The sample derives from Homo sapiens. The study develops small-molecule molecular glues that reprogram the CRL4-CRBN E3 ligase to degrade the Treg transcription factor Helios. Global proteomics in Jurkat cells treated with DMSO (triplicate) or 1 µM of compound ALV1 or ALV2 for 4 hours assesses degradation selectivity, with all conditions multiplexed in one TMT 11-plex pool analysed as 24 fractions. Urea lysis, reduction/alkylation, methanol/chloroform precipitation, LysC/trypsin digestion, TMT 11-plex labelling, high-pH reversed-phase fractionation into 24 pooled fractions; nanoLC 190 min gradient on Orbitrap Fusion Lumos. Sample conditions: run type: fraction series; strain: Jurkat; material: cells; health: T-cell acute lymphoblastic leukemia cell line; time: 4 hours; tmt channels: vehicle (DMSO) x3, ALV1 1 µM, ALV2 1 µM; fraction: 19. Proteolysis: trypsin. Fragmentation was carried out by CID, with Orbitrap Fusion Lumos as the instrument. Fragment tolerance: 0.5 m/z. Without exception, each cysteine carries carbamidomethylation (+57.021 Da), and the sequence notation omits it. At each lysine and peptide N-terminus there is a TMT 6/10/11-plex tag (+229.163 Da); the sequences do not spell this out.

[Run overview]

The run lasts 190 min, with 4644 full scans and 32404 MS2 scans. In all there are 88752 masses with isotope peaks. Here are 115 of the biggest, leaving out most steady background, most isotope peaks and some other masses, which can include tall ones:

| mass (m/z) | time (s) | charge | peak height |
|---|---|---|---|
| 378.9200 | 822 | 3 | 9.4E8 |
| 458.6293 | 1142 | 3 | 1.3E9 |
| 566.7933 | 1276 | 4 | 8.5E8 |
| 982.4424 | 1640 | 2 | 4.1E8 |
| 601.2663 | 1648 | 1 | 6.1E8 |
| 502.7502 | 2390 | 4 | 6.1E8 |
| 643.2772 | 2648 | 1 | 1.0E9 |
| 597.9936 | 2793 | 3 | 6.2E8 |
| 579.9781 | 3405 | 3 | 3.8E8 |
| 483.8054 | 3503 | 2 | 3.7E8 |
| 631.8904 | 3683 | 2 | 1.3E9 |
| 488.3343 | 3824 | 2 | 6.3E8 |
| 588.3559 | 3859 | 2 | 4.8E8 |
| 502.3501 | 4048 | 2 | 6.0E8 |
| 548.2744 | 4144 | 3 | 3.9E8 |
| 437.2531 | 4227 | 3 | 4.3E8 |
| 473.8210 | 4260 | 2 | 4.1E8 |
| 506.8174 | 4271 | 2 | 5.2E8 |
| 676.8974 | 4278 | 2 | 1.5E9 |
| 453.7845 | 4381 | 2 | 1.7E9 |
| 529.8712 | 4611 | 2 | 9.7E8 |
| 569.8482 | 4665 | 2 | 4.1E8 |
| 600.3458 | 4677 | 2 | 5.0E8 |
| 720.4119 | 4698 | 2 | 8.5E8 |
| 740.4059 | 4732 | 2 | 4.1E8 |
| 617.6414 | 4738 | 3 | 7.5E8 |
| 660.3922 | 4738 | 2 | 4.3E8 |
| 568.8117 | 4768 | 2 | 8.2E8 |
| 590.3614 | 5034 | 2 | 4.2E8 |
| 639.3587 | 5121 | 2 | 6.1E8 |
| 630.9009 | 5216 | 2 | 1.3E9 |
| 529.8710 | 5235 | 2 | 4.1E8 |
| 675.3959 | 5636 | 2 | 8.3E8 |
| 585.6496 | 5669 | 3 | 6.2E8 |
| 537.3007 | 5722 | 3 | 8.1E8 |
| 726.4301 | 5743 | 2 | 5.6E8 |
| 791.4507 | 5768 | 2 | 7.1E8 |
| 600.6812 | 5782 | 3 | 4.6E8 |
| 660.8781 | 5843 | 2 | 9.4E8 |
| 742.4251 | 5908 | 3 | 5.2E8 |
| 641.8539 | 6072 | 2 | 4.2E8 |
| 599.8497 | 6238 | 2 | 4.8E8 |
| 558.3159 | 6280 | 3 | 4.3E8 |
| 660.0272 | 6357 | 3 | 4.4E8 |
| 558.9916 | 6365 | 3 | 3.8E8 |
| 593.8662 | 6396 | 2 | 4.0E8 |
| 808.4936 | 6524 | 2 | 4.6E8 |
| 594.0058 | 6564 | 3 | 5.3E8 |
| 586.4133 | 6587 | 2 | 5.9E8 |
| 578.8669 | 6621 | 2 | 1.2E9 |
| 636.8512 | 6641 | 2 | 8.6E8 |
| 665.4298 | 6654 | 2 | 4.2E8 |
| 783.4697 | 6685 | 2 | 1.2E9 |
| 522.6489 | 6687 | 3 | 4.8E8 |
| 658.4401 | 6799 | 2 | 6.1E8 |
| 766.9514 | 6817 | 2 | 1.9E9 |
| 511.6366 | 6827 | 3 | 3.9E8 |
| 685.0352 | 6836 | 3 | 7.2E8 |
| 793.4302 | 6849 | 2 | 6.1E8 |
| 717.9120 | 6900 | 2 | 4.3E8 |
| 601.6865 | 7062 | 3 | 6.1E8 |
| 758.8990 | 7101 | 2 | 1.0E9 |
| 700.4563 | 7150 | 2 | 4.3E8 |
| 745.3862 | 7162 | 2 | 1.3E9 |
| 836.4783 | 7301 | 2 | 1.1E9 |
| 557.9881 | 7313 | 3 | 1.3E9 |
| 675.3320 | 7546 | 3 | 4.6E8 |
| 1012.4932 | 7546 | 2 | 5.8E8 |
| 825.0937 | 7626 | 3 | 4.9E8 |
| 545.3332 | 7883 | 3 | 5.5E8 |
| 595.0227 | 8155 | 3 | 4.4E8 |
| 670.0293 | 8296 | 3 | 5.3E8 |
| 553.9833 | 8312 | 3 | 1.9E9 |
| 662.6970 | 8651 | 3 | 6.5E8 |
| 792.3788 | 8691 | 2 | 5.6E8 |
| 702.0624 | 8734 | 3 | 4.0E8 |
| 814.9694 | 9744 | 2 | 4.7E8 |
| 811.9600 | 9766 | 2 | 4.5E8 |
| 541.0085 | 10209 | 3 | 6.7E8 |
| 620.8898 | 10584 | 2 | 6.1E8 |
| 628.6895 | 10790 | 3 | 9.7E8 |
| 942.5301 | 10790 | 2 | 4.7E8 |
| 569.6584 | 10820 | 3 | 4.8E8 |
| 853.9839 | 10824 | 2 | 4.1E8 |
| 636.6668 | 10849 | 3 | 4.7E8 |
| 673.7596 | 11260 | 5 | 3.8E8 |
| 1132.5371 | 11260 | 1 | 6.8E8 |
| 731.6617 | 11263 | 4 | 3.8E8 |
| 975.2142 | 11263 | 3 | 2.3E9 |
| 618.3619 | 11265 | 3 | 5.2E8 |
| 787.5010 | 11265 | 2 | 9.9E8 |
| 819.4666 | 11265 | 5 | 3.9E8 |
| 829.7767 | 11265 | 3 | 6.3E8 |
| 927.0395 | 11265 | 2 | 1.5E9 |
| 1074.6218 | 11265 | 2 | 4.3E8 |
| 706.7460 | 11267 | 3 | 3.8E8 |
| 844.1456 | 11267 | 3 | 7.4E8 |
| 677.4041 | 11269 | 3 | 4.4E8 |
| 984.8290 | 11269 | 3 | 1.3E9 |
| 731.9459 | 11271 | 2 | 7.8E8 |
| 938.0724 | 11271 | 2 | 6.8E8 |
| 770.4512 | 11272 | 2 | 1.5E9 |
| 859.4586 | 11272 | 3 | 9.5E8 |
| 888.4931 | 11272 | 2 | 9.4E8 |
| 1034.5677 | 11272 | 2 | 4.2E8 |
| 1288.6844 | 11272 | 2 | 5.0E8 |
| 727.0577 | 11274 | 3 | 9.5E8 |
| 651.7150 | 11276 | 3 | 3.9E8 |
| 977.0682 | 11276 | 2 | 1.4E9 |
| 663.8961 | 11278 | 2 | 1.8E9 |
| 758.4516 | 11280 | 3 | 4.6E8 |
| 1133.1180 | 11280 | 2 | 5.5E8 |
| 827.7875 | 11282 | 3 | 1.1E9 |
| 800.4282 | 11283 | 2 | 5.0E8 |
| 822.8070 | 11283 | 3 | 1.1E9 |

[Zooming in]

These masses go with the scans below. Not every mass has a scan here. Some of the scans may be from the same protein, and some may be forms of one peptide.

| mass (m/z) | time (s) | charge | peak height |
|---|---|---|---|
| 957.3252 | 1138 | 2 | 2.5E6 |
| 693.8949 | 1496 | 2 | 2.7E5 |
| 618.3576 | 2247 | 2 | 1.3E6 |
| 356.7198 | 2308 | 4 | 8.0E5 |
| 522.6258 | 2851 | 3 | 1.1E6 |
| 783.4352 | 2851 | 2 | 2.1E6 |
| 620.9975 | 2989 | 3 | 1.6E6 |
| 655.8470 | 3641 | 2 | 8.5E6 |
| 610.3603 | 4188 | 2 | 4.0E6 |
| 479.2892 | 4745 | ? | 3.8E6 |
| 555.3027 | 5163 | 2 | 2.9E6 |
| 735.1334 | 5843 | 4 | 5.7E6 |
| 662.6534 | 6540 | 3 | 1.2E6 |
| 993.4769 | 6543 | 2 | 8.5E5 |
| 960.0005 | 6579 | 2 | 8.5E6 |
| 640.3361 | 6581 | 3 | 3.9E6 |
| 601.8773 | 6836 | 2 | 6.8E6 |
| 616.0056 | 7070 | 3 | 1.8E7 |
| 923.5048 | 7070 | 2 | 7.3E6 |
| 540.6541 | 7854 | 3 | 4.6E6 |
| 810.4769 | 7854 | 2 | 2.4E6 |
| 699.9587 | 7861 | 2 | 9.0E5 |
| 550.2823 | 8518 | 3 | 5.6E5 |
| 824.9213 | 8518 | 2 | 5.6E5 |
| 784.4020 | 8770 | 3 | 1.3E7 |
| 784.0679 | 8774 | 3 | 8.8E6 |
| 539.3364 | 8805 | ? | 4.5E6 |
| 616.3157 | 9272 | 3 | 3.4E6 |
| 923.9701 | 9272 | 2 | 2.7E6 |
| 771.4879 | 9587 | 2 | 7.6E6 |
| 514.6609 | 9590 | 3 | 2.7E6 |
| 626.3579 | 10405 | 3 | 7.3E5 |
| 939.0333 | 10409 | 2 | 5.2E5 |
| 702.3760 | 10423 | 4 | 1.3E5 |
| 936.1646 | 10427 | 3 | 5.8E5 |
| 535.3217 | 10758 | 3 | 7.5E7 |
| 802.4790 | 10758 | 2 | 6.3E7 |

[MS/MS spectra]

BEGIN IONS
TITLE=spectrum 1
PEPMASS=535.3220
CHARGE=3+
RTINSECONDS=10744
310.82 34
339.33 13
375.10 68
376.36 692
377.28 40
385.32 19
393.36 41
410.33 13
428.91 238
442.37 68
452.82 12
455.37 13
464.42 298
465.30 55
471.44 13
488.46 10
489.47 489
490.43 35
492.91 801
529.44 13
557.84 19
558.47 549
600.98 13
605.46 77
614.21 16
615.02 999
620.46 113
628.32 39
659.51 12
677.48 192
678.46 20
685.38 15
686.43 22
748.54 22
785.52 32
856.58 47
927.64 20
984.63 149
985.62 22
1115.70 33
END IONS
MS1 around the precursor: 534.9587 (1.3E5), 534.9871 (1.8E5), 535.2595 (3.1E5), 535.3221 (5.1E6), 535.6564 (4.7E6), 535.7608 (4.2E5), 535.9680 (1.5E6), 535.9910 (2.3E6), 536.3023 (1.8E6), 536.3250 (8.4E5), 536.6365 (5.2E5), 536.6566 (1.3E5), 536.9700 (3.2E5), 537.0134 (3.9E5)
Proposed sequence: EVLDVAAGMIK
Probability correct: 0.99
Matched peaks:
310.82 → y3++
375.10 → y5++
376.36 → y1
377.28 → y1 isotope
393.36 → b5++
428.91 → b6++
464.42 → b7++
489.47 → y2
490.43 → y2 isotope
492.91 → b8++
558.47 → b9++
615.02 → b10++
620.46 → y3
677.48 → y4
678.46 → y4 isotope
686.43 → b4
748.54 → y5
785.52 → b5
856.58 → b6
927.64 → b7
984.63 → b8
985.62 → b8 isotope
1115.70 → b9

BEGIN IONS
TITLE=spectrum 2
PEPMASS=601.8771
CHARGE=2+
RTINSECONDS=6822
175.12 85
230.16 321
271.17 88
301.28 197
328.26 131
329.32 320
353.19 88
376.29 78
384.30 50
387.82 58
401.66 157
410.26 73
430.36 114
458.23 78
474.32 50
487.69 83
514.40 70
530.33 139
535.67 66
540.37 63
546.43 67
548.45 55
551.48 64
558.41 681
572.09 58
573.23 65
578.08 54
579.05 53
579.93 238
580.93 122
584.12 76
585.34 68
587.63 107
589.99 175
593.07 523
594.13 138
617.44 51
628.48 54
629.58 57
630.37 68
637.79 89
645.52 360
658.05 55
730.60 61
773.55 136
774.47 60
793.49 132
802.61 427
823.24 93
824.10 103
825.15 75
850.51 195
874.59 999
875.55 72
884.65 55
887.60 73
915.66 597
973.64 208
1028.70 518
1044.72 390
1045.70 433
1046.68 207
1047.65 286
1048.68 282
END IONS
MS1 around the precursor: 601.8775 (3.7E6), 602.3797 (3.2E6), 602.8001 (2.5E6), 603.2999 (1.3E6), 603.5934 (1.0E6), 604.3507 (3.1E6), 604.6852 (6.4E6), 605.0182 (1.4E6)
Proposed sequence: VTQPFILR
Probability correct: 0.99
Matched peaks:
175.12 → y1
271.17 → y2-NH3
301.28 → a1
329.32 → b1
384.30 → y3-NH3
430.36 → b2
530.33 → a3
540.37 → b3-H2O
548.45 → y4
558.41 → b3
593.07 → parent-H2O++
628.48 → y5-NH3
645.52 → y5
773.55 → y6
774.47 → y6 isotope
802.61 → b5
874.59 → y7
875.55 → y7 isotope
887.60 → a6
915.66 → b6
1028.70 → b7

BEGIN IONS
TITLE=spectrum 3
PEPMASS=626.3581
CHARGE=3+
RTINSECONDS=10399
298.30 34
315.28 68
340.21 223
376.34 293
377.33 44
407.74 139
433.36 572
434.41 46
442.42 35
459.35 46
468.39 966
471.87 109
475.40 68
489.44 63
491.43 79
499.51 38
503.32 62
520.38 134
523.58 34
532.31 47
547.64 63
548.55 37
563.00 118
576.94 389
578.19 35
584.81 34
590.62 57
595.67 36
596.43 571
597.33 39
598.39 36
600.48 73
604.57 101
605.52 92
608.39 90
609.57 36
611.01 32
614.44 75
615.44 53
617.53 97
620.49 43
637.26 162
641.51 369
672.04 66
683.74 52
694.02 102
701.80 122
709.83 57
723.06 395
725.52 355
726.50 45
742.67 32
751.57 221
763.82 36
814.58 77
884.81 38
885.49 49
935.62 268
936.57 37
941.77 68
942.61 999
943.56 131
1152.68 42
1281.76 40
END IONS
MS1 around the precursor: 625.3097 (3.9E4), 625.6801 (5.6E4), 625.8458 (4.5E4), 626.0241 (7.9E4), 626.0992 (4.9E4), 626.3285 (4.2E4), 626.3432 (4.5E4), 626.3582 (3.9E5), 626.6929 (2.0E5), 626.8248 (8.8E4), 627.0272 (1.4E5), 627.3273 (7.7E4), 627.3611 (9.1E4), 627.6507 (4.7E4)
Proposed sequence: VLGEWQPIEYGK
Probability correct: 0.99
Matched peaks:
376.34 → y1
377.33 → y1 isotope
407.74 → b5++
433.36 → y2
434.41 → y2 isotope
442.42 → b2
459.35 → y6-H2O++
468.39 → y6++
471.87 → b6++
499.51 → b3
520.38 → b7++
532.31 → y7++
576.94 → b8++
596.43 → y3
597.33 → y3 isotope
600.48 → a4
641.51 → b9++
723.06 → b10++
725.52 → y4
726.50 → y4 isotope
751.57 → b11++
814.58 → b5
935.62 → y6
936.57 → y6 isotope
942.61 → b6
943.56 → b6 isotope
1152.68 → b8
1281.76 → b9

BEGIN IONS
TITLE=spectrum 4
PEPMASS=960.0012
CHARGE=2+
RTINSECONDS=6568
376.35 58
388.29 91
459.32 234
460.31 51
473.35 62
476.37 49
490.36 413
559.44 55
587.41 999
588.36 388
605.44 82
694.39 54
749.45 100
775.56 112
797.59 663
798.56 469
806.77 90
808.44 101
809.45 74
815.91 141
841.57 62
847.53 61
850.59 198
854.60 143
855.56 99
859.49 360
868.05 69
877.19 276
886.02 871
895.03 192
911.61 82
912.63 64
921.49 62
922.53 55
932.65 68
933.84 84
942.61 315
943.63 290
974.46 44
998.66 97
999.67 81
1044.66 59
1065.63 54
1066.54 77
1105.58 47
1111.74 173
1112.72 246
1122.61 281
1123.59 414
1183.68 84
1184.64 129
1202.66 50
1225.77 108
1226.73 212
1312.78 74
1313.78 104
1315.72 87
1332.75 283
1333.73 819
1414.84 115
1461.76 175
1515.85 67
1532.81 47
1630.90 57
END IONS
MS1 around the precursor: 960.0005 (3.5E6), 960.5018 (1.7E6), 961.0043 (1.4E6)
Proposed sequence: SAAQPIGGSLNSTTDSAL
Probability correct: 0.99
Matched peaks:
388.29 → b2
459.32 → b3
460.31 → b3 isotope
559.44 → a4
587.41 → b4
588.36 → b4 isotope
694.39 → y7
797.59 → b6
808.44 → y8
854.60 → b7
855.56 → b7 isotope
911.61 → b8
921.49 → y9
998.66 → b9
1065.63 → y11
1105.58 → y12-NH3
1111.74 → b10
1122.61 → y12
1225.77 → b11
1312.78 → b12
1315.72 → y14-NH3
1332.75 → y14

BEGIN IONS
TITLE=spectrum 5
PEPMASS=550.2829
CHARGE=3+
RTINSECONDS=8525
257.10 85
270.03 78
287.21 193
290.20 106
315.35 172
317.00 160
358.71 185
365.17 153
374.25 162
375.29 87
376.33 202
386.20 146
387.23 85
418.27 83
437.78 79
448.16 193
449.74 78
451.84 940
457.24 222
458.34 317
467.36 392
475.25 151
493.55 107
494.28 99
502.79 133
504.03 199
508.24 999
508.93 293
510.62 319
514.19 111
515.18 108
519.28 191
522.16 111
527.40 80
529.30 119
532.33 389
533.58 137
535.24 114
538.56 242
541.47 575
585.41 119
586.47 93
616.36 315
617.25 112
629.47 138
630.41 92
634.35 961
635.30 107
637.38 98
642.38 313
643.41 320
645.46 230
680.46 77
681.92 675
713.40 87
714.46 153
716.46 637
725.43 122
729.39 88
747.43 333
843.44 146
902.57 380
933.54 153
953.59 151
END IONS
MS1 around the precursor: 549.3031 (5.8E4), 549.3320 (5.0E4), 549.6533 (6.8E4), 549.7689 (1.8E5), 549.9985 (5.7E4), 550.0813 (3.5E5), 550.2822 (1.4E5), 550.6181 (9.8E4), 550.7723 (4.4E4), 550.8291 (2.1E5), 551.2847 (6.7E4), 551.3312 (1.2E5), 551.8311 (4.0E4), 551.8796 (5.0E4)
Proposed sequence: ACALAWLDTQDR
Probability correct: 0.99
Matched peaks:
290.20 → y2
374.25 → y6++
418.27 → y3
451.84 → b6++
467.36 → y7++
502.79 → y8++
508.24 → b7++
519.28 → y4
532.33 → b3
616.36 → b9++
634.35 → y5
635.30 → y5 isotope
645.46 → b4
680.46 → b10++
716.46 → b5
747.43 → y6
902.57 → b6
933.54 → y7

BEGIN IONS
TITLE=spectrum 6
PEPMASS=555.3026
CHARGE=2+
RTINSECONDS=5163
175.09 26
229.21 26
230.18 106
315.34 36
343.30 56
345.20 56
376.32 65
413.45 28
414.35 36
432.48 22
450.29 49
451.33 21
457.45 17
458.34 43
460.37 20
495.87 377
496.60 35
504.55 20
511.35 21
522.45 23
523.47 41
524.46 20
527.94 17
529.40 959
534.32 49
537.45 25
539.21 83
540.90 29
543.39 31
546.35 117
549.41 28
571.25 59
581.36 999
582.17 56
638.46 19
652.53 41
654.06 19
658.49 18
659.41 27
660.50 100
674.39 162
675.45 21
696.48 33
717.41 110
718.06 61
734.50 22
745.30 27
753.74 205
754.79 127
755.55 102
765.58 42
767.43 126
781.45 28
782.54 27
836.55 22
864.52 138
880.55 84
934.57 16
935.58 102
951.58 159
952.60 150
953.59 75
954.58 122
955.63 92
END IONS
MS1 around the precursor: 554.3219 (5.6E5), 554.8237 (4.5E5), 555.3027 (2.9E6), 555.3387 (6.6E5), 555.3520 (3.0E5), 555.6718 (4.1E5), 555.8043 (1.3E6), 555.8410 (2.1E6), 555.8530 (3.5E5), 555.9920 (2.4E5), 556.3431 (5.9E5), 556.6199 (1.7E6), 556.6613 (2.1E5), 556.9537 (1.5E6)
Proposed sequence: IADMGFAR
Probability correct: 0.99
Matched peaks:
175.09 → y1
229.21 → y2-NH3
315.34 → a1
343.30 → b1
376.32 → y3-NH3
414.35 → b2
450.29 → y4
511.35 → b3-H2O
529.40 → b3
546.35 → parent-H2O++
581.36 → y5
582.17 → y5 isotope
660.50 → b4
696.48 → y6
717.41 → b5
767.43 → y7
836.55 → a6
864.52 → b6
935.58 → b7

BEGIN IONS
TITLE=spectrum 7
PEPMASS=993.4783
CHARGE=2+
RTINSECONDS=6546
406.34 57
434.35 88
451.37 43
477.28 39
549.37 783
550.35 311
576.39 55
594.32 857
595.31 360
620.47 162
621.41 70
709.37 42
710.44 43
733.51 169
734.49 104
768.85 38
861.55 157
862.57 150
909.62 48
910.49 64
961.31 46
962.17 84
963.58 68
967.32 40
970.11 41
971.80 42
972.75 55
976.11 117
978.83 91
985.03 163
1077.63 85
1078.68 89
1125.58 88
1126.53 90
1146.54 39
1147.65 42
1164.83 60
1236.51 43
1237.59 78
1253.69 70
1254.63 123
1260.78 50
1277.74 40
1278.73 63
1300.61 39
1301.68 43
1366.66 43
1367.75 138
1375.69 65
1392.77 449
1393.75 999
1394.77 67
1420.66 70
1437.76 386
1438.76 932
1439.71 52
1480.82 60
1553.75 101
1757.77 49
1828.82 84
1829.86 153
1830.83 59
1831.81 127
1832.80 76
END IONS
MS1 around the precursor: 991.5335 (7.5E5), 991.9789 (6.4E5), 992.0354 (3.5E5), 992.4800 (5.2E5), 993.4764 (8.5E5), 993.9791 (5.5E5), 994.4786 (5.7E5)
Proposed sequence: GFDALQESSLDSGMSGR
Probability correct: 0.99
Matched peaks:
406.34 → a2
434.35 → b2
549.37 → b3
550.35 → b3 isotope
576.39 → y6-H2O
594.32 → y6
595.31 → y6 isotope
620.47 → b4
621.41 → b4 isotope
709.37 → y7
710.44 → y14-H2O++
733.51 → b5
734.49 → b5 isotope
861.55 → b6
909.62 → y9
1077.63 → b8
1125.58 → y11
1146.54 → b9-H2O
1147.65 → b9-NH3
1164.83 → b9
1236.51 → y12-NH3
1253.69 → y12
1260.78 → b10-NH3
1277.74 → b10
1366.66 → y13
1375.69 → b11-NH3
1392.77 → b11
1420.66 → y14-NH3
1437.76 → y14

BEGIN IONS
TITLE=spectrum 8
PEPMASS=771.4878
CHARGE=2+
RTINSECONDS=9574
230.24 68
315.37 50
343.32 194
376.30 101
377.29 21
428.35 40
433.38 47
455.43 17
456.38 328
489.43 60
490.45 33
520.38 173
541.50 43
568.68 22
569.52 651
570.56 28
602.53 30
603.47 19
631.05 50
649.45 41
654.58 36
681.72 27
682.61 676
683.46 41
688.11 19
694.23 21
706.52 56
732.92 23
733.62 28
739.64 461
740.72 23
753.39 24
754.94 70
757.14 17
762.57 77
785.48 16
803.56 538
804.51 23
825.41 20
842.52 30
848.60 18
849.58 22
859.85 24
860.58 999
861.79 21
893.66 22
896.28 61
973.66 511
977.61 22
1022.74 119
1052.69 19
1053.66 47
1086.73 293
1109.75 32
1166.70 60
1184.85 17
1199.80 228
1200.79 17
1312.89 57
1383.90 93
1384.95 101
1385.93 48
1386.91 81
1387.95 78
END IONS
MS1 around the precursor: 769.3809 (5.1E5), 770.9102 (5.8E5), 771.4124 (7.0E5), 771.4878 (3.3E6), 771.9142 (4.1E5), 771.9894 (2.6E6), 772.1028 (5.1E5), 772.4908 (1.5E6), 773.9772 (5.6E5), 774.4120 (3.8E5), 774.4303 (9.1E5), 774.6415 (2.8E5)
Proposed sequence: LLLLGPGESGK
Probability correct: 0.99
Matched peaks:
315.37 → a1
343.32 → b1
376.30 → y1
377.29 → y1 isotope
428.35 → a2
433.38 → y2
456.38 → b2
520.38 → y3
541.50 → a3
569.52 → b3
570.56 → b3 isotope
649.45 → y4
654.58 → a4
682.61 → b4
683.46 → b4 isotope
706.52 → y5
739.64 → b5
740.72 → b5 isotope
762.57 → parent-H2O++
785.48 → y6-H2O
803.56 → y6
804.51 → y6 isotope
842.52 → y7-H2O
860.58 → y7
893.66 → b7
973.66 → y8
1022.74 → b8
1086.73 → y9
1109.75 → b9
1166.70 → b10
1199.80 → y10
1200.79 → y10 isotope

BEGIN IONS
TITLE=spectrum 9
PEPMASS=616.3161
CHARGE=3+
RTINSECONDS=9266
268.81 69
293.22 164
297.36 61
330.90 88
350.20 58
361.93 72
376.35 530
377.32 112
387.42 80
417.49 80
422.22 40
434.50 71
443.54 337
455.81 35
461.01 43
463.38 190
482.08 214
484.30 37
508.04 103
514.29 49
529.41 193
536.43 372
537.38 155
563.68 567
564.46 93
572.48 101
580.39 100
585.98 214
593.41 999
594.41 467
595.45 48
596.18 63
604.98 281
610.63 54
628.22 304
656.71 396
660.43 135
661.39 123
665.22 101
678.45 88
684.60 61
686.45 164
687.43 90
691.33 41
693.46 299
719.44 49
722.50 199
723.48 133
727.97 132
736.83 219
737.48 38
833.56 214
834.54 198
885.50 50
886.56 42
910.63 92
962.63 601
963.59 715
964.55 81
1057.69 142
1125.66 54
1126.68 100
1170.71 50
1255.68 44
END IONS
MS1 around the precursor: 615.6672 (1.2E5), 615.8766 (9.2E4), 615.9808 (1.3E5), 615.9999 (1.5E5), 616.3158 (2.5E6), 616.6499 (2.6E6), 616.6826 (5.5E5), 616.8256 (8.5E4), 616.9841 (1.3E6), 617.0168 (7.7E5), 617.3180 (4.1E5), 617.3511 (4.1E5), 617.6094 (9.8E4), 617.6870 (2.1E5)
Proposed sequence: VEDLFEYEGCK
Probability correct: 0.99
Matched peaks:
268.81 → y2++
297.36 → y3++
361.93 → y4++
376.35 → y1
377.32 → y1 isotope
417.49 → b5++
434.50 → y5-H2O++
443.54 → y5++
482.08 → b6++
508.04 → y6++
536.43 → y2
537.38 → y2 isotope
563.68 → b7++
572.48 → y7-H2O++
593.41 → y3
594.41 → y3 isotope
610.63 → parent-H2O+++
628.22 → b8++
656.71 → b9++
686.45 → b4
687.43 → b4 isotope
722.50 → y4
736.83 → b10++
833.56 → b5
885.50 → y5
962.63 → b6
1125.66 → b7

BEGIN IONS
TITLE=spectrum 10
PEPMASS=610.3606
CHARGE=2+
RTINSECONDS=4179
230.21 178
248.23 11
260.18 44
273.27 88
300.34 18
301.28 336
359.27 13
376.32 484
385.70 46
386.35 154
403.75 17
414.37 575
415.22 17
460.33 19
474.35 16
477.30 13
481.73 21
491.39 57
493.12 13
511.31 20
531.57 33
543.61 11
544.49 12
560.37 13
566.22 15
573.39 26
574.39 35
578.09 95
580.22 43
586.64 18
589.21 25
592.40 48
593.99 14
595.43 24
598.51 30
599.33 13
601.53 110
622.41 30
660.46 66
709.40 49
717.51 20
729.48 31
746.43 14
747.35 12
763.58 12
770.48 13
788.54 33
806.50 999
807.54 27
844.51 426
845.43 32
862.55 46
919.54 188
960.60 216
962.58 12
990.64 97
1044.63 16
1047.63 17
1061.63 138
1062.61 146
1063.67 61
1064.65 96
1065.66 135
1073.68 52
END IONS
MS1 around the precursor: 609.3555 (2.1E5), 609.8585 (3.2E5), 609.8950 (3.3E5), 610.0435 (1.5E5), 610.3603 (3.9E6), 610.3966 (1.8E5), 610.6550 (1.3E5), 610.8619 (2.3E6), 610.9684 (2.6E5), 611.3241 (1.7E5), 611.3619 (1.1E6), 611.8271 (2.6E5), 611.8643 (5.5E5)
Proposed sequence: ALPSMDK
Probability correct: 0.99
Matched peaks:
273.27 → a1
301.28 → b1
376.32 → y1
386.35 → a2
414.37 → b2
415.22 → b2 isotope
491.39 → y2
511.31 → b3
598.51 → b4
599.33 → b4 isotope
601.53 → parent-H2O++
622.41 → y3
709.40 → y4
729.48 → b5
788.54 → y5-H2O
806.50 → y5
807.54 → y5 isotope
844.51 → b6
845.43 → b6 isotope
919.54 → y6

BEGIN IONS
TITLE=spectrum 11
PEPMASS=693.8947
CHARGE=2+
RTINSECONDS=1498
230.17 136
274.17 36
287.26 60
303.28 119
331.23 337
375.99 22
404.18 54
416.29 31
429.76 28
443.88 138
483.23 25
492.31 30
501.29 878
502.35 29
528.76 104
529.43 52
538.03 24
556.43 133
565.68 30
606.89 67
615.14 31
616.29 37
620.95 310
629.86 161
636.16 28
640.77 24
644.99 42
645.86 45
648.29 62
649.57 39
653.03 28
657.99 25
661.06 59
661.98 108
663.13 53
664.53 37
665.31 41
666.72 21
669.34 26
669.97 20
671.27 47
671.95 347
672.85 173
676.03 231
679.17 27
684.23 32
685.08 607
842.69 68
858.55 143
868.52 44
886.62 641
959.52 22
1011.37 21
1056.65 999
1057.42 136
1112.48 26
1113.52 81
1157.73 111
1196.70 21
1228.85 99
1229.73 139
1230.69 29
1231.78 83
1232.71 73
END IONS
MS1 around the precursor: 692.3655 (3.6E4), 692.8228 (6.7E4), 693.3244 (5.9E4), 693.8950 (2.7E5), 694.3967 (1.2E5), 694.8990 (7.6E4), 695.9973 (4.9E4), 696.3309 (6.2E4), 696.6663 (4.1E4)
Proposed sequence: TPTKPPCQ
Probability correct: 0.90
Matched peaks:
303.28 → a1
331.23 → b1
404.18 → y3
429.76 → y5++
443.88 → b4++
483.23 → y4-H2O
501.29 → y4
502.35 → y4 isotope
528.76 → y7++
529.43 → b3
620.95 → b7++
685.08 → parent-H2O++
858.55 → y5
886.62 → b4
959.52 → y6
1056.65 → y7

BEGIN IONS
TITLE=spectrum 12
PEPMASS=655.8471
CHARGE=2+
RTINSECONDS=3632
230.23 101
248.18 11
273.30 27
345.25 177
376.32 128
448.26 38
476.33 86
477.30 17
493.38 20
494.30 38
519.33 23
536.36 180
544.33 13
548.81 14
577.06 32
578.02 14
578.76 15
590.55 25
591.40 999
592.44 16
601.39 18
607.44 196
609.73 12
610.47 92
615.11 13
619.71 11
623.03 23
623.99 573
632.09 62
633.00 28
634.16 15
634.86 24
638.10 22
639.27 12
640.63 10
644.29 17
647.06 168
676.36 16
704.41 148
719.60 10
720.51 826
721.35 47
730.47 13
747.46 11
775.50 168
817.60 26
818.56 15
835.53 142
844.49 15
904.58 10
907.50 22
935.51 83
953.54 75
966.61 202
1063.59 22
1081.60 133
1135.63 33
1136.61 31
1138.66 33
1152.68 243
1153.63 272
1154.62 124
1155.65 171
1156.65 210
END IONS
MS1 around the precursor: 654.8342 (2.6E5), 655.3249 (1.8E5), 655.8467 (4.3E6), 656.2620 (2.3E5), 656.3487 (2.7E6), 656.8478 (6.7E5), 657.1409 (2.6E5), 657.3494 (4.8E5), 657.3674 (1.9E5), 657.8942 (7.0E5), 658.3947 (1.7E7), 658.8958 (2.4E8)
Proposed sequence: DMDLACK
Probability correct: 0.99
Matched peaks:
345.25 → b1
376.32 → y1
448.26 → a2
476.33 → b2
477.30 → b2 isotope
519.33 → y2-NH3
536.36 → y2
590.55 → y3-NH3
591.40 → b3
592.44 → b3 isotope
607.44 → y3
647.06 → parent-H2O++
704.41 → b4
720.51 → y4
721.35 → y4 isotope
775.50 → b5
817.60 → y5-H2O
835.53 → y5
907.50 → a6
935.51 → b6
966.61 → y6

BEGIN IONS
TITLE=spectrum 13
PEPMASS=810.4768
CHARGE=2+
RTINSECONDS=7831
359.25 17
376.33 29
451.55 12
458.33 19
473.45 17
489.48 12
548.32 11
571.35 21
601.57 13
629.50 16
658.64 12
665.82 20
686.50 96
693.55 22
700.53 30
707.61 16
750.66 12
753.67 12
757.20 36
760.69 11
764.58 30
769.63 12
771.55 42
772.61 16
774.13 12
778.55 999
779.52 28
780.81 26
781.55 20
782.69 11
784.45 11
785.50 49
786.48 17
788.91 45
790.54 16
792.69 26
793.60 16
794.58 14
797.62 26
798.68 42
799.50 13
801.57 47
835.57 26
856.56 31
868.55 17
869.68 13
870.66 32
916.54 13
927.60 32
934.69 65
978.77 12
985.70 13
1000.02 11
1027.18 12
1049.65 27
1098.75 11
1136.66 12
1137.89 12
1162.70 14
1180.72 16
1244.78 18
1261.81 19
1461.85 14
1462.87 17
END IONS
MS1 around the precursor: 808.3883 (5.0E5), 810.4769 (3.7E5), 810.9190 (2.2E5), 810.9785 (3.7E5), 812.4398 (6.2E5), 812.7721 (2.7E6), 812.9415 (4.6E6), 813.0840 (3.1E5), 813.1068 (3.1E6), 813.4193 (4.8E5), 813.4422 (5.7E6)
Relative to scan 1, this peptide measures about 15.99 Da heavier. Shared peaks include scan 1's b4, b5, b6, b7 and y1. Moved by the same mass: scan 1's y4 to 693.55, y5 to 764.58.
Proposed sequence: EVLDVAAGM[+15.9949]IK
Probability correct: 0.99
Matched peaks:
376.33 → y1
571.35 → b3
686.50 → b4
693.55 → y4
764.58 → y5
785.50 → b5
786.48 → b5 isotope
801.57 → parent-H2O++
835.57 → y6
856.56 → b6
927.60 → b7
934.69 → y7
1049.65 → y8

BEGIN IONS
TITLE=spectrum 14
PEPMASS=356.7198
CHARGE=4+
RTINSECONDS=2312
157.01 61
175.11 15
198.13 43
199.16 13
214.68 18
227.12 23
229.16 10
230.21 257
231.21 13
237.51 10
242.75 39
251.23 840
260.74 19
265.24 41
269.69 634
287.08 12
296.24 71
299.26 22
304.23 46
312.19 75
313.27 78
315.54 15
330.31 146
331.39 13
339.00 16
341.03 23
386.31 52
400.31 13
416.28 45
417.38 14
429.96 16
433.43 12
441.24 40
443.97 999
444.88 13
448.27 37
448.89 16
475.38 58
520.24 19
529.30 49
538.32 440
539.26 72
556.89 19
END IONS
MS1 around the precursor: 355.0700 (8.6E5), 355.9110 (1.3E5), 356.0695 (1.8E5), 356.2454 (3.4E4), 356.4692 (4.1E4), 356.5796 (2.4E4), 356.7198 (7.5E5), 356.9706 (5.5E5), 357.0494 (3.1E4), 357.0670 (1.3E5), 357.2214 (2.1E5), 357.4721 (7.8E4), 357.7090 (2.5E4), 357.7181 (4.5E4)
Proposed sequence: WLKPEHR
Probability correct: 0.99
Matched peaks:
269.69 → y4++
312.19 → y2
416.28 → b1
417.38 → b1 isotope
441.24 → y3
443.97 → b3++
448.27 → y5++
529.30 → b2
538.32 → y4
539.26 → y4 isotope

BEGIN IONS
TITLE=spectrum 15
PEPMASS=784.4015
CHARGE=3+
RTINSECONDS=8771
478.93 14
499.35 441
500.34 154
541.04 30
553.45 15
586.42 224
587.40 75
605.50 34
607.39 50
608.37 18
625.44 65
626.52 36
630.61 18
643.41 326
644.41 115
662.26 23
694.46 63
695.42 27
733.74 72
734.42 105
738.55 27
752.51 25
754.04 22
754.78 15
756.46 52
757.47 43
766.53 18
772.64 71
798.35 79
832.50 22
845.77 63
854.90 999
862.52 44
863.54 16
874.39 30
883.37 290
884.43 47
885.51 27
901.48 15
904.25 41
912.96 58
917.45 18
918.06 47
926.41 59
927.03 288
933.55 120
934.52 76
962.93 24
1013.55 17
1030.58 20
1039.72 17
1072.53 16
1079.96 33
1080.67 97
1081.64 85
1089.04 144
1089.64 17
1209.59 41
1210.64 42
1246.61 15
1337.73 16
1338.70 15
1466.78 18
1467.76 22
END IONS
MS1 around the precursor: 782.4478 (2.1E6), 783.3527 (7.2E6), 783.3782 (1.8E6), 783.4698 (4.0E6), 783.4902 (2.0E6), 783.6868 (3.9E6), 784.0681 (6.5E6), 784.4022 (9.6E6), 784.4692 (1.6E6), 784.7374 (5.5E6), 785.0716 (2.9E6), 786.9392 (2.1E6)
Proposed sequence: TEFSPAAFEQEQLGSPQVR picked at isotope +1
Probability correct: 0.60
Close rivals: TEFSPAAFEQ[+0.9840]EQLGSPQVR, probability 0.35
Matched peaks, assuming the first:
499.35 → y4
500.34 → y4 isotope
586.42 → y5
587.40 → y5 isotope
605.50 → b9++
607.39 → b3
608.37 → b3 isotope
625.44 → y6-H2O
643.41 → y6
644.41 → y6 isotope
694.46 → b4
695.42 → b4 isotope
738.55 → y7-H2O
756.46 → y7
854.90 → b13++
862.52 → b6
863.54 → b6 isotope
883.37 → b14++
933.55 → b7
934.52 → b7 isotope
1013.55 → y9
1080.67 → b8
1089.04 → b18++
1209.59 → b9
1337.73 → b10
1338.70 → b10 isotope
1466.78 → b11

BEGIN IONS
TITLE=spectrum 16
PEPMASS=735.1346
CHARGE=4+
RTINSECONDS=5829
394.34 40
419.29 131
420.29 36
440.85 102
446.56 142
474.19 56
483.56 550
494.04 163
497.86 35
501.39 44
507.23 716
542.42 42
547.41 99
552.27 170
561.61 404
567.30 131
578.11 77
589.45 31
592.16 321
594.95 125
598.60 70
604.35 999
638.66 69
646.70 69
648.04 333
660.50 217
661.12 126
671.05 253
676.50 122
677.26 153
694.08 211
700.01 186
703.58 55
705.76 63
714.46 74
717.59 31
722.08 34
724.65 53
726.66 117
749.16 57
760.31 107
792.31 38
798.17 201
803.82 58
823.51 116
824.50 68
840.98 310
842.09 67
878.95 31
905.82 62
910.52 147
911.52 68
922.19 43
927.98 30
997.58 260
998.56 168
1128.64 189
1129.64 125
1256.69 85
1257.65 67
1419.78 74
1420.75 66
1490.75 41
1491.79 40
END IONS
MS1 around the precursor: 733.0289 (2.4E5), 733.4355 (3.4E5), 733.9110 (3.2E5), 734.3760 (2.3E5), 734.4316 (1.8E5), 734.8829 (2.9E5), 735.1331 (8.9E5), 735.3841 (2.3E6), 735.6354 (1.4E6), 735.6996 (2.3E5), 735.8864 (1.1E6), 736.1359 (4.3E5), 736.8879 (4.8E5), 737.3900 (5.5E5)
Proposed sequence: KAEAQPVHQAYQMSSFEQPFR
Probability correct: 0.99
Matched peaks:
394.34 → b3++
419.29 → y3
420.29 → y3 isotope
494.04 → b5++
507.23 → b10+++
542.42 → b6++
547.41 → y4
561.61 → b11+++
592.16 → b7++
604.35 → b12+++
648.04 → b13+++
660.50 → b8++
676.50 → y5
694.08 → y17+++
724.65 → b9++
760.31 → b10++
798.17 → b17+++
823.51 → y6
824.50 → y6 isotope
905.82 → b12++
910.52 → y7
911.52 → y7 isotope
927.98 → y15++
997.58 → y8
998.56 → y8 isotope
1128.64 → y9
1129.64 → y9 isotope
1256.69 → y10
1257.65 → y10 isotope
1419.78 → y11
1420.75 → y11 isotope
1490.75 → y12
1491.79 → y12 isotope

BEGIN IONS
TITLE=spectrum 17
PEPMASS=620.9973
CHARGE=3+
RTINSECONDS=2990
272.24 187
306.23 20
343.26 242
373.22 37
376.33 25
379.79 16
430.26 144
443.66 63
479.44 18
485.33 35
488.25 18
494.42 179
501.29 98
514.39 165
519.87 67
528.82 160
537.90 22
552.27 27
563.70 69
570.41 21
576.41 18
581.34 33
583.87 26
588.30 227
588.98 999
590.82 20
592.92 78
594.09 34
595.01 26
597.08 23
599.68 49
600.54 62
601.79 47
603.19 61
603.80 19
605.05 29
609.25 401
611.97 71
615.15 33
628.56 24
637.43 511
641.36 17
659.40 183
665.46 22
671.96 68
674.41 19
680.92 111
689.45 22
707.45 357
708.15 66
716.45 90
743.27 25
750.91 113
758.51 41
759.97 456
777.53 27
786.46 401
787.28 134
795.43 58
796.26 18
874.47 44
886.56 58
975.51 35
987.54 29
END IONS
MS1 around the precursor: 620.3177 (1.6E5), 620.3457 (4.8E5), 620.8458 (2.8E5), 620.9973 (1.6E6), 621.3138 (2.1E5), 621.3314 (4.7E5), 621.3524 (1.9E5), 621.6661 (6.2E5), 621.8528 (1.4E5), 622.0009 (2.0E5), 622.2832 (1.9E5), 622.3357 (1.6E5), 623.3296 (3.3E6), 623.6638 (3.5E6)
Proposed sequence: AAAAPFQTSQASASAPR
Probability correct: 0.99
Matched peaks:
272.24 → y2
343.26 → y3
430.26 → y4
494.42 → b8++
501.29 → y5
514.39 → b4
528.82 → b9-H2O++
537.90 → b9++
552.27 → y11++
570.41 → y6-H2O
588.30 → y6
637.43 → b11++
659.40 → y7
680.92 → b12++
707.45 → b13-H2O++
716.45 → b13++
750.91 → b14-H2O++
758.51 → b6
759.97 → b14++
786.46 → b15-H2O++
795.43 → b15++
874.47 → y9
886.56 → b7
975.51 → y10
987.54 → b8

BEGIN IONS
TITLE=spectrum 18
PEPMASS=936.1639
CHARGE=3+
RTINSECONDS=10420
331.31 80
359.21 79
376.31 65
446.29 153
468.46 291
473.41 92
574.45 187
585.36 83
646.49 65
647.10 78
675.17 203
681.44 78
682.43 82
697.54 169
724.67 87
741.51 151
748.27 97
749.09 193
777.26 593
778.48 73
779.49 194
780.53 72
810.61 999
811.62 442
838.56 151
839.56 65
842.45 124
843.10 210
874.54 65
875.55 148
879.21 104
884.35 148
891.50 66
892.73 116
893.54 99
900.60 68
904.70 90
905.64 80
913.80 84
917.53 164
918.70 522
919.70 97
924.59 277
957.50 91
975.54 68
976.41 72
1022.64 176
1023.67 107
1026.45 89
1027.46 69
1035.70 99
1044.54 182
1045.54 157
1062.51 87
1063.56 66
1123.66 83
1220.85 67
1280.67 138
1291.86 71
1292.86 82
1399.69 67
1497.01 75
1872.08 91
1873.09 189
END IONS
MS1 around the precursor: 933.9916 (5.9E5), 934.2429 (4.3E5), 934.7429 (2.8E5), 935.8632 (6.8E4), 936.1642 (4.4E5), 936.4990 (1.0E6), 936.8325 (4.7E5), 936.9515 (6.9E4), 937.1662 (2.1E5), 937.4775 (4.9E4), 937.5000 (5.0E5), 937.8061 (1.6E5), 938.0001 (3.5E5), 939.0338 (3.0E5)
Proposed sequence: TPGVLLPGAGGAAGFGMTSPPPPTSPSR
Probability correct: 0.90
Matched peaks:
331.31 → b1
359.21 → y3
446.29 → y4
468.46 → y9++
646.49 → b13++
675.17 → b14++
697.54 → b5
741.51 → y7
777.26 → b16++
810.61 → b6
811.62 → b6 isotope
838.56 → y8
839.56 → y8 isotope
842.45 → b17++
884.35 → b18-H2O++
917.53 → y9-H2O
1022.64 → y10
1023.67 → y10 isotope
1035.70 → b9
1123.66 → y11
1220.85 → b12
1291.86 → b13
1872.08 → b19

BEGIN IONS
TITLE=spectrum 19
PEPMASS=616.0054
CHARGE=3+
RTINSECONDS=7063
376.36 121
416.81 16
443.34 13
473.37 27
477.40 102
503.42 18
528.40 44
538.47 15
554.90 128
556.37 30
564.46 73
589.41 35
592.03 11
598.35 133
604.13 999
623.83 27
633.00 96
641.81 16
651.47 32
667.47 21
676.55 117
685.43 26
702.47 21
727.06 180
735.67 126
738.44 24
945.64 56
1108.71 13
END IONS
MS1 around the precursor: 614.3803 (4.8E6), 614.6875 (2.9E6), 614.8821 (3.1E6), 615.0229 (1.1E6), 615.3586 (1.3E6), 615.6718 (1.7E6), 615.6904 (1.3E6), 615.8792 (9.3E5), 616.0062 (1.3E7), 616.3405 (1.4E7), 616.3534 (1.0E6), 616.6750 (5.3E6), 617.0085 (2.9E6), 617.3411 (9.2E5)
Proposed sequence: NDYLPLYSSSTK
Probability correct: 0.99
Matched peaks:
376.36 → y1
473.37 → b6++
477.40 → y2
554.90 → b7++
556.37 → y8++
564.46 → y3
589.41 → b8-H2O++
598.35 → b8++
604.13 → y9-H2O++
633.00 → b9-H2O++
651.47 → y4
676.55 → b10-H2O++
727.06 → b11-H2O++
735.67 → b11++ or b4
738.44 → y5
945.64 → b6
1108.71 → b7

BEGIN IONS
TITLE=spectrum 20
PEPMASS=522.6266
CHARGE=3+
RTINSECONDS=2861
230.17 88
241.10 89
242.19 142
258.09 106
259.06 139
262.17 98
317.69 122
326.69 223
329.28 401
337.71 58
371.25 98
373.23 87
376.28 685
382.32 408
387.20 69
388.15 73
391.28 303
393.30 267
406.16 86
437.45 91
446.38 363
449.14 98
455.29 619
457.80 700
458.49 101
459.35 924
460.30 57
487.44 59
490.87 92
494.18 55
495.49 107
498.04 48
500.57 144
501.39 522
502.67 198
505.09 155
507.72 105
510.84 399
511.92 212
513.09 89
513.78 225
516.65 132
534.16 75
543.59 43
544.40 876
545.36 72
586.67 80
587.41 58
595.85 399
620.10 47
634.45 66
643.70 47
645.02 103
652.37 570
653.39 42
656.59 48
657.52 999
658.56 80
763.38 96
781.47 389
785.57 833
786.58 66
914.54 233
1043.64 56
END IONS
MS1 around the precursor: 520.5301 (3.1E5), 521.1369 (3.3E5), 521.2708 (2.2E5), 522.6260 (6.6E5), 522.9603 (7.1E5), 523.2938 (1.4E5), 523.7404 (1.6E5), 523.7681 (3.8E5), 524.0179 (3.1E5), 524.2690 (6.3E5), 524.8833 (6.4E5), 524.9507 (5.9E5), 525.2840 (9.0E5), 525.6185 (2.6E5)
Proposed sequence: GTGVLQEEM[+15.9949]K
Probability correct: 0.99
Matched peaks:
262.17 → y2++
326.69 → y3++
329.28 → b5++
376.28 → y1
388.15 → b2
391.28 → y4++
393.30 → b6++
455.29 → y5++
457.80 → b7++
516.65 → parent-H2O+++
544.40 → b4
545.36 → b4 isotope
595.85 → b9++
634.45 → y3-H2O
652.37 → y3
653.39 → y3 isotope
657.52 → b5
658.56 → b5 isotope
763.38 → y4-H2O
781.47 → y4
785.57 → b6
786.58 → b6 isotope
914.54 → b7
1043.64 → b8

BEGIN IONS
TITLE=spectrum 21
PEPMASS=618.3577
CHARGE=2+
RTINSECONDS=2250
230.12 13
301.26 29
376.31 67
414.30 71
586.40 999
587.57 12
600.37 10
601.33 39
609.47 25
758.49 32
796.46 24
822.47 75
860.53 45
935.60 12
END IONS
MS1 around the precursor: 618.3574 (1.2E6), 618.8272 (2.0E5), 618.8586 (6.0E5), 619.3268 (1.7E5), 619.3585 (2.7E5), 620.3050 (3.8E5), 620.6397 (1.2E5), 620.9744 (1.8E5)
Compared with scan 10, this peptide measures about 15.99 Da heavier. Shared peaks include that scan's b1, b2 and y1. Shifted by that mass: that scan's b6 to 860.53, y5 to 822.47.
Proposed sequence: ALPSM[+15.9949]DK
Probability correct: 0.99
Matched peaks:
301.26 → b1
376.31 → y1
414.30 → b2
609.47 → parent-H2O++
822.47 → y5
860.53 → b6

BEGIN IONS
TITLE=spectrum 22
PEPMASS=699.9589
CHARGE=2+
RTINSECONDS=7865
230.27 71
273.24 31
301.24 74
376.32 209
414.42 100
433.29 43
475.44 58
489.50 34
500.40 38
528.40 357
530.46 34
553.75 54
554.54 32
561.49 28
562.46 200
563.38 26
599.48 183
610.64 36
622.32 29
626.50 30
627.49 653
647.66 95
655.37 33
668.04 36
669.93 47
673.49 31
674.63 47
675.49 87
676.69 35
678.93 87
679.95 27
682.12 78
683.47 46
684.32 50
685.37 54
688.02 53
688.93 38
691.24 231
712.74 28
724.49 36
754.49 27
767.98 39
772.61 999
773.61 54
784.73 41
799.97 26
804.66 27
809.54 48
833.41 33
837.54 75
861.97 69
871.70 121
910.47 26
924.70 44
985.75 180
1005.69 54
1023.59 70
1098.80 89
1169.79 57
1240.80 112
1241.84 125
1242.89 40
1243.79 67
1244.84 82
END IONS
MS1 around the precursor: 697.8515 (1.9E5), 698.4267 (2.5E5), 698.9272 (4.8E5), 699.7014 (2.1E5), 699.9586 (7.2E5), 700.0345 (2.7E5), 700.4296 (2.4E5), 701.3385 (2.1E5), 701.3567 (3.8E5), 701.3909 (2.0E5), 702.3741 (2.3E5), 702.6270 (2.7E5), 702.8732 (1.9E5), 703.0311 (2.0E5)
Proposed sequence: ALNVPISVK
Probability correct: 0.99
Matched peaks:
273.24 → a1
301.24 → b1
376.32 → y1
414.42 → b2
475.44 → y2
500.40 → a3
528.40 → b3
562.46 → y3
563.38 → y3 isotope
599.48 → a4
627.49 → b4
675.49 → y4
676.69 → y4 isotope
691.24 → parent-H2O++
724.49 → b5
754.49 → y5-H2O
772.61 → y5
773.61 → y5 isotope
837.54 → b6
871.70 → y6
924.70 → b7
985.75 → y7
1005.69 → b8-H2O
1023.59 → b8
1098.80 → y8

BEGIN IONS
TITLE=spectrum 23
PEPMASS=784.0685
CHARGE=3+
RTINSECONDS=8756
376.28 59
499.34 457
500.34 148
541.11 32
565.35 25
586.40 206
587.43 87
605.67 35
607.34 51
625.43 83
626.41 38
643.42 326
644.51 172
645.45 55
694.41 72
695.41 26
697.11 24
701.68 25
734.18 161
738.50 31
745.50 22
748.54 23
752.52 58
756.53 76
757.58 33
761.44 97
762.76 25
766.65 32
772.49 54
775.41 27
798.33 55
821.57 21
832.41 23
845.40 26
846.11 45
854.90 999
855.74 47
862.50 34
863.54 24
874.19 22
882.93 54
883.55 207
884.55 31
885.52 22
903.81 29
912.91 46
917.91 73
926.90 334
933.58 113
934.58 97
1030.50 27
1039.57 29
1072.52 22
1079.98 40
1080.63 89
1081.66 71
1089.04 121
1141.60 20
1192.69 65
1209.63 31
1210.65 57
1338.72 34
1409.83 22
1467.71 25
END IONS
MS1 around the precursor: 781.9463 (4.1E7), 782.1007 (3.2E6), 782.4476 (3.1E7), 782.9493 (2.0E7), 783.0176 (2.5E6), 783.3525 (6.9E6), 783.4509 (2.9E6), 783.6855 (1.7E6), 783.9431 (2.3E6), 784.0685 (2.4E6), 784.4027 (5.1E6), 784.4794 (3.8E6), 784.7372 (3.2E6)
Proposed sequence: TEFSPAAFEQEQLGSPQVR
Probability correct: 0.99
Matched peaks:
499.34 → y4
500.34 → y4 isotope
586.40 → y5
587.43 → y5 isotope
607.34 → b3
625.43 → y6-H2O
643.42 → y6
644.51 → y6 isotope
694.41 → b4
695.41 → b4 isotope
734.18 → b11++
738.50 → y7-H2O
756.53 → y7
757.58 → y7 isotope
854.90 → b13++
862.50 → b6
926.90 → b15++
933.58 → b7
1080.63 → b8
1081.66 → b8 isotope
1089.04 → b18++
1141.60 → y10
1209.63 → b9

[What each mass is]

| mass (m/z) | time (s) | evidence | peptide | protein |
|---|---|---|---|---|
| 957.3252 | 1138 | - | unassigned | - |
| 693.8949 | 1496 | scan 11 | TPTKPPCQ | EP400 |
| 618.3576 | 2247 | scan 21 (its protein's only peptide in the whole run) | ALPSM[+15.9949]DK | SYNRG (rests on one peptide) |
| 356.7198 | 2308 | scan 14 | WLKPEHR | ALDH16A1 |
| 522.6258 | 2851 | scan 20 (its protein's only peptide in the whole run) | GTGVLQEEM[+15.9949]K | COG1 (rests on one peptide) |
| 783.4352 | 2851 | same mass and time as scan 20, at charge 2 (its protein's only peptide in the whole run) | GTGVLQEEM[+15.9949]K | COG1 (rests on one peptide) |
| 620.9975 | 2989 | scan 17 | AAAAPFQTSQASASAPR | EP400 |
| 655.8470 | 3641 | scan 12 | DMDLACK | COA7 |
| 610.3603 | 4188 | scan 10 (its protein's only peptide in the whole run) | ALPSMDK | SYNRG (rests on one peptide) |
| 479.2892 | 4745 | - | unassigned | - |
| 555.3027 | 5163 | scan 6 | IADMGFAR | CDK8 (or a close relative) |
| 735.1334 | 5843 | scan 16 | KAEAQPVHQAYQMSSFEQPFR | ZNF148 |
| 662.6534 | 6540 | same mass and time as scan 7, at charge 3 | GFDALQESSLDSGMSGR | EP400 |
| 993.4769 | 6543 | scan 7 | GFDALQESSLDSGMSGR | EP400 |
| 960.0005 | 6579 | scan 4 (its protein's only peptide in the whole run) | SAAQPIGGSLNSTTDSAL | RGS14 (rests on one peptide) |
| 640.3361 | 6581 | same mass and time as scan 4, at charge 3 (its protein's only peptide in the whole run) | SAAQPIGGSLNSTTDSAL | RGS14 (rests on one peptide) |
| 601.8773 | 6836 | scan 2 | VTQPFILR | EP400 |
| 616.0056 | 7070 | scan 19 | NDYLPLYSSSTK | ZNF148 |
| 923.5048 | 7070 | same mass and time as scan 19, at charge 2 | NDYLPLYSSSTK | ZNF148 |
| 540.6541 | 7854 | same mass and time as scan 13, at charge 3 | EVLDVAAGM[+15.9949]IK | METAP1 |
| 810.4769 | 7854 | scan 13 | EVLDVAAGM[+15.9949]IK | METAP1 |
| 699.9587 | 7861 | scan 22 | ALNVPISVK | ZNF148 |
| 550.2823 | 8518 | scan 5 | ACALAWLDTQDR | ALDH16A1 |
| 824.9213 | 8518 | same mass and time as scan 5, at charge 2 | ACALAWLDTQDR | ALDH16A1 |
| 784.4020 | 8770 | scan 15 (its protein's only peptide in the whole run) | TEFSPAAFEQEQLGSPQVR picked at isotope +1 (uncertain) | MAML1 (rests on one peptide) |
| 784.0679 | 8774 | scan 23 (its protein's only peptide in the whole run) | TEFSPAAFEQEQLGSPQVR | MAML1 (rests on one peptide) |
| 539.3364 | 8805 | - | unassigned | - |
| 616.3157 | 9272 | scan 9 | VEDLFEYEGCK | CDK8 (or a close relative) |
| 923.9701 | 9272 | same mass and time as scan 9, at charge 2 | VEDLFEYEGCK | CDK8 (or a close relative) |
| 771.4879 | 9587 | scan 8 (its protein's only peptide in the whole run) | LLLLGPGESGK | GNA15 (rests on one peptide) |
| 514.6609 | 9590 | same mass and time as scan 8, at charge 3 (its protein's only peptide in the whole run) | LLLLGPGESGK | GNA15 (rests on one peptide) |
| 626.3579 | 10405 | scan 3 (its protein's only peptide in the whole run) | VLGEWQPIEYGK | FADS2 (rests on one peptide) |
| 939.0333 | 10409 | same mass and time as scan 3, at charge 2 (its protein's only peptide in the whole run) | VLGEWQPIEYGK | FADS2 (rests on one peptide) |
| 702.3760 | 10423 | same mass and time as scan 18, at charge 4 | TPGVLLPGAGGAAGFGMTSPPPPTSPSR | EP400 (or a close relative) |
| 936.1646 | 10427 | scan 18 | TPGVLLPGAGGAAGFGMTSPPPPTSPSR | EP400 (or a close relative) |
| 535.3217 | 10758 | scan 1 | EVLDVAAGMIK | METAP1 |
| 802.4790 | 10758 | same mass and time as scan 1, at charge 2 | EVLDVAAGMIK | METAP1 |

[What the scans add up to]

- Scans 2, 7, 11, 17 and 18: 5 peptides of E1A-binding protein p400 (EP400, Q96L91). These scans cover residues 297-324, 920-936, 1299-1306, 1519-1535 and 3152-3159 of its 3159 residues. 1 of the peptides could also come from a close relative.
- Scans 5 and 14: 2 peptides of Aldehyde dehydrogenase family 16 member A1 (ALDH16A1, Q8IZ83). These scans cover residues 27-38 and 48-54 of its 802 residues.
- Scans 6 and 9: 2 peptides of Cyclin-dependent kinase 8 (CDK8, P49336). These scans cover residues 16-26 and 171-178 of its 464 residues. Each could also come from a close relative.
- Scans 16, 19 and 22: 3 peptides of Zinc finger protein 148 (ZNF148, Q9UQR1). These scans cover residues 107-115, 343-354 and 714-734 of its 794 residues.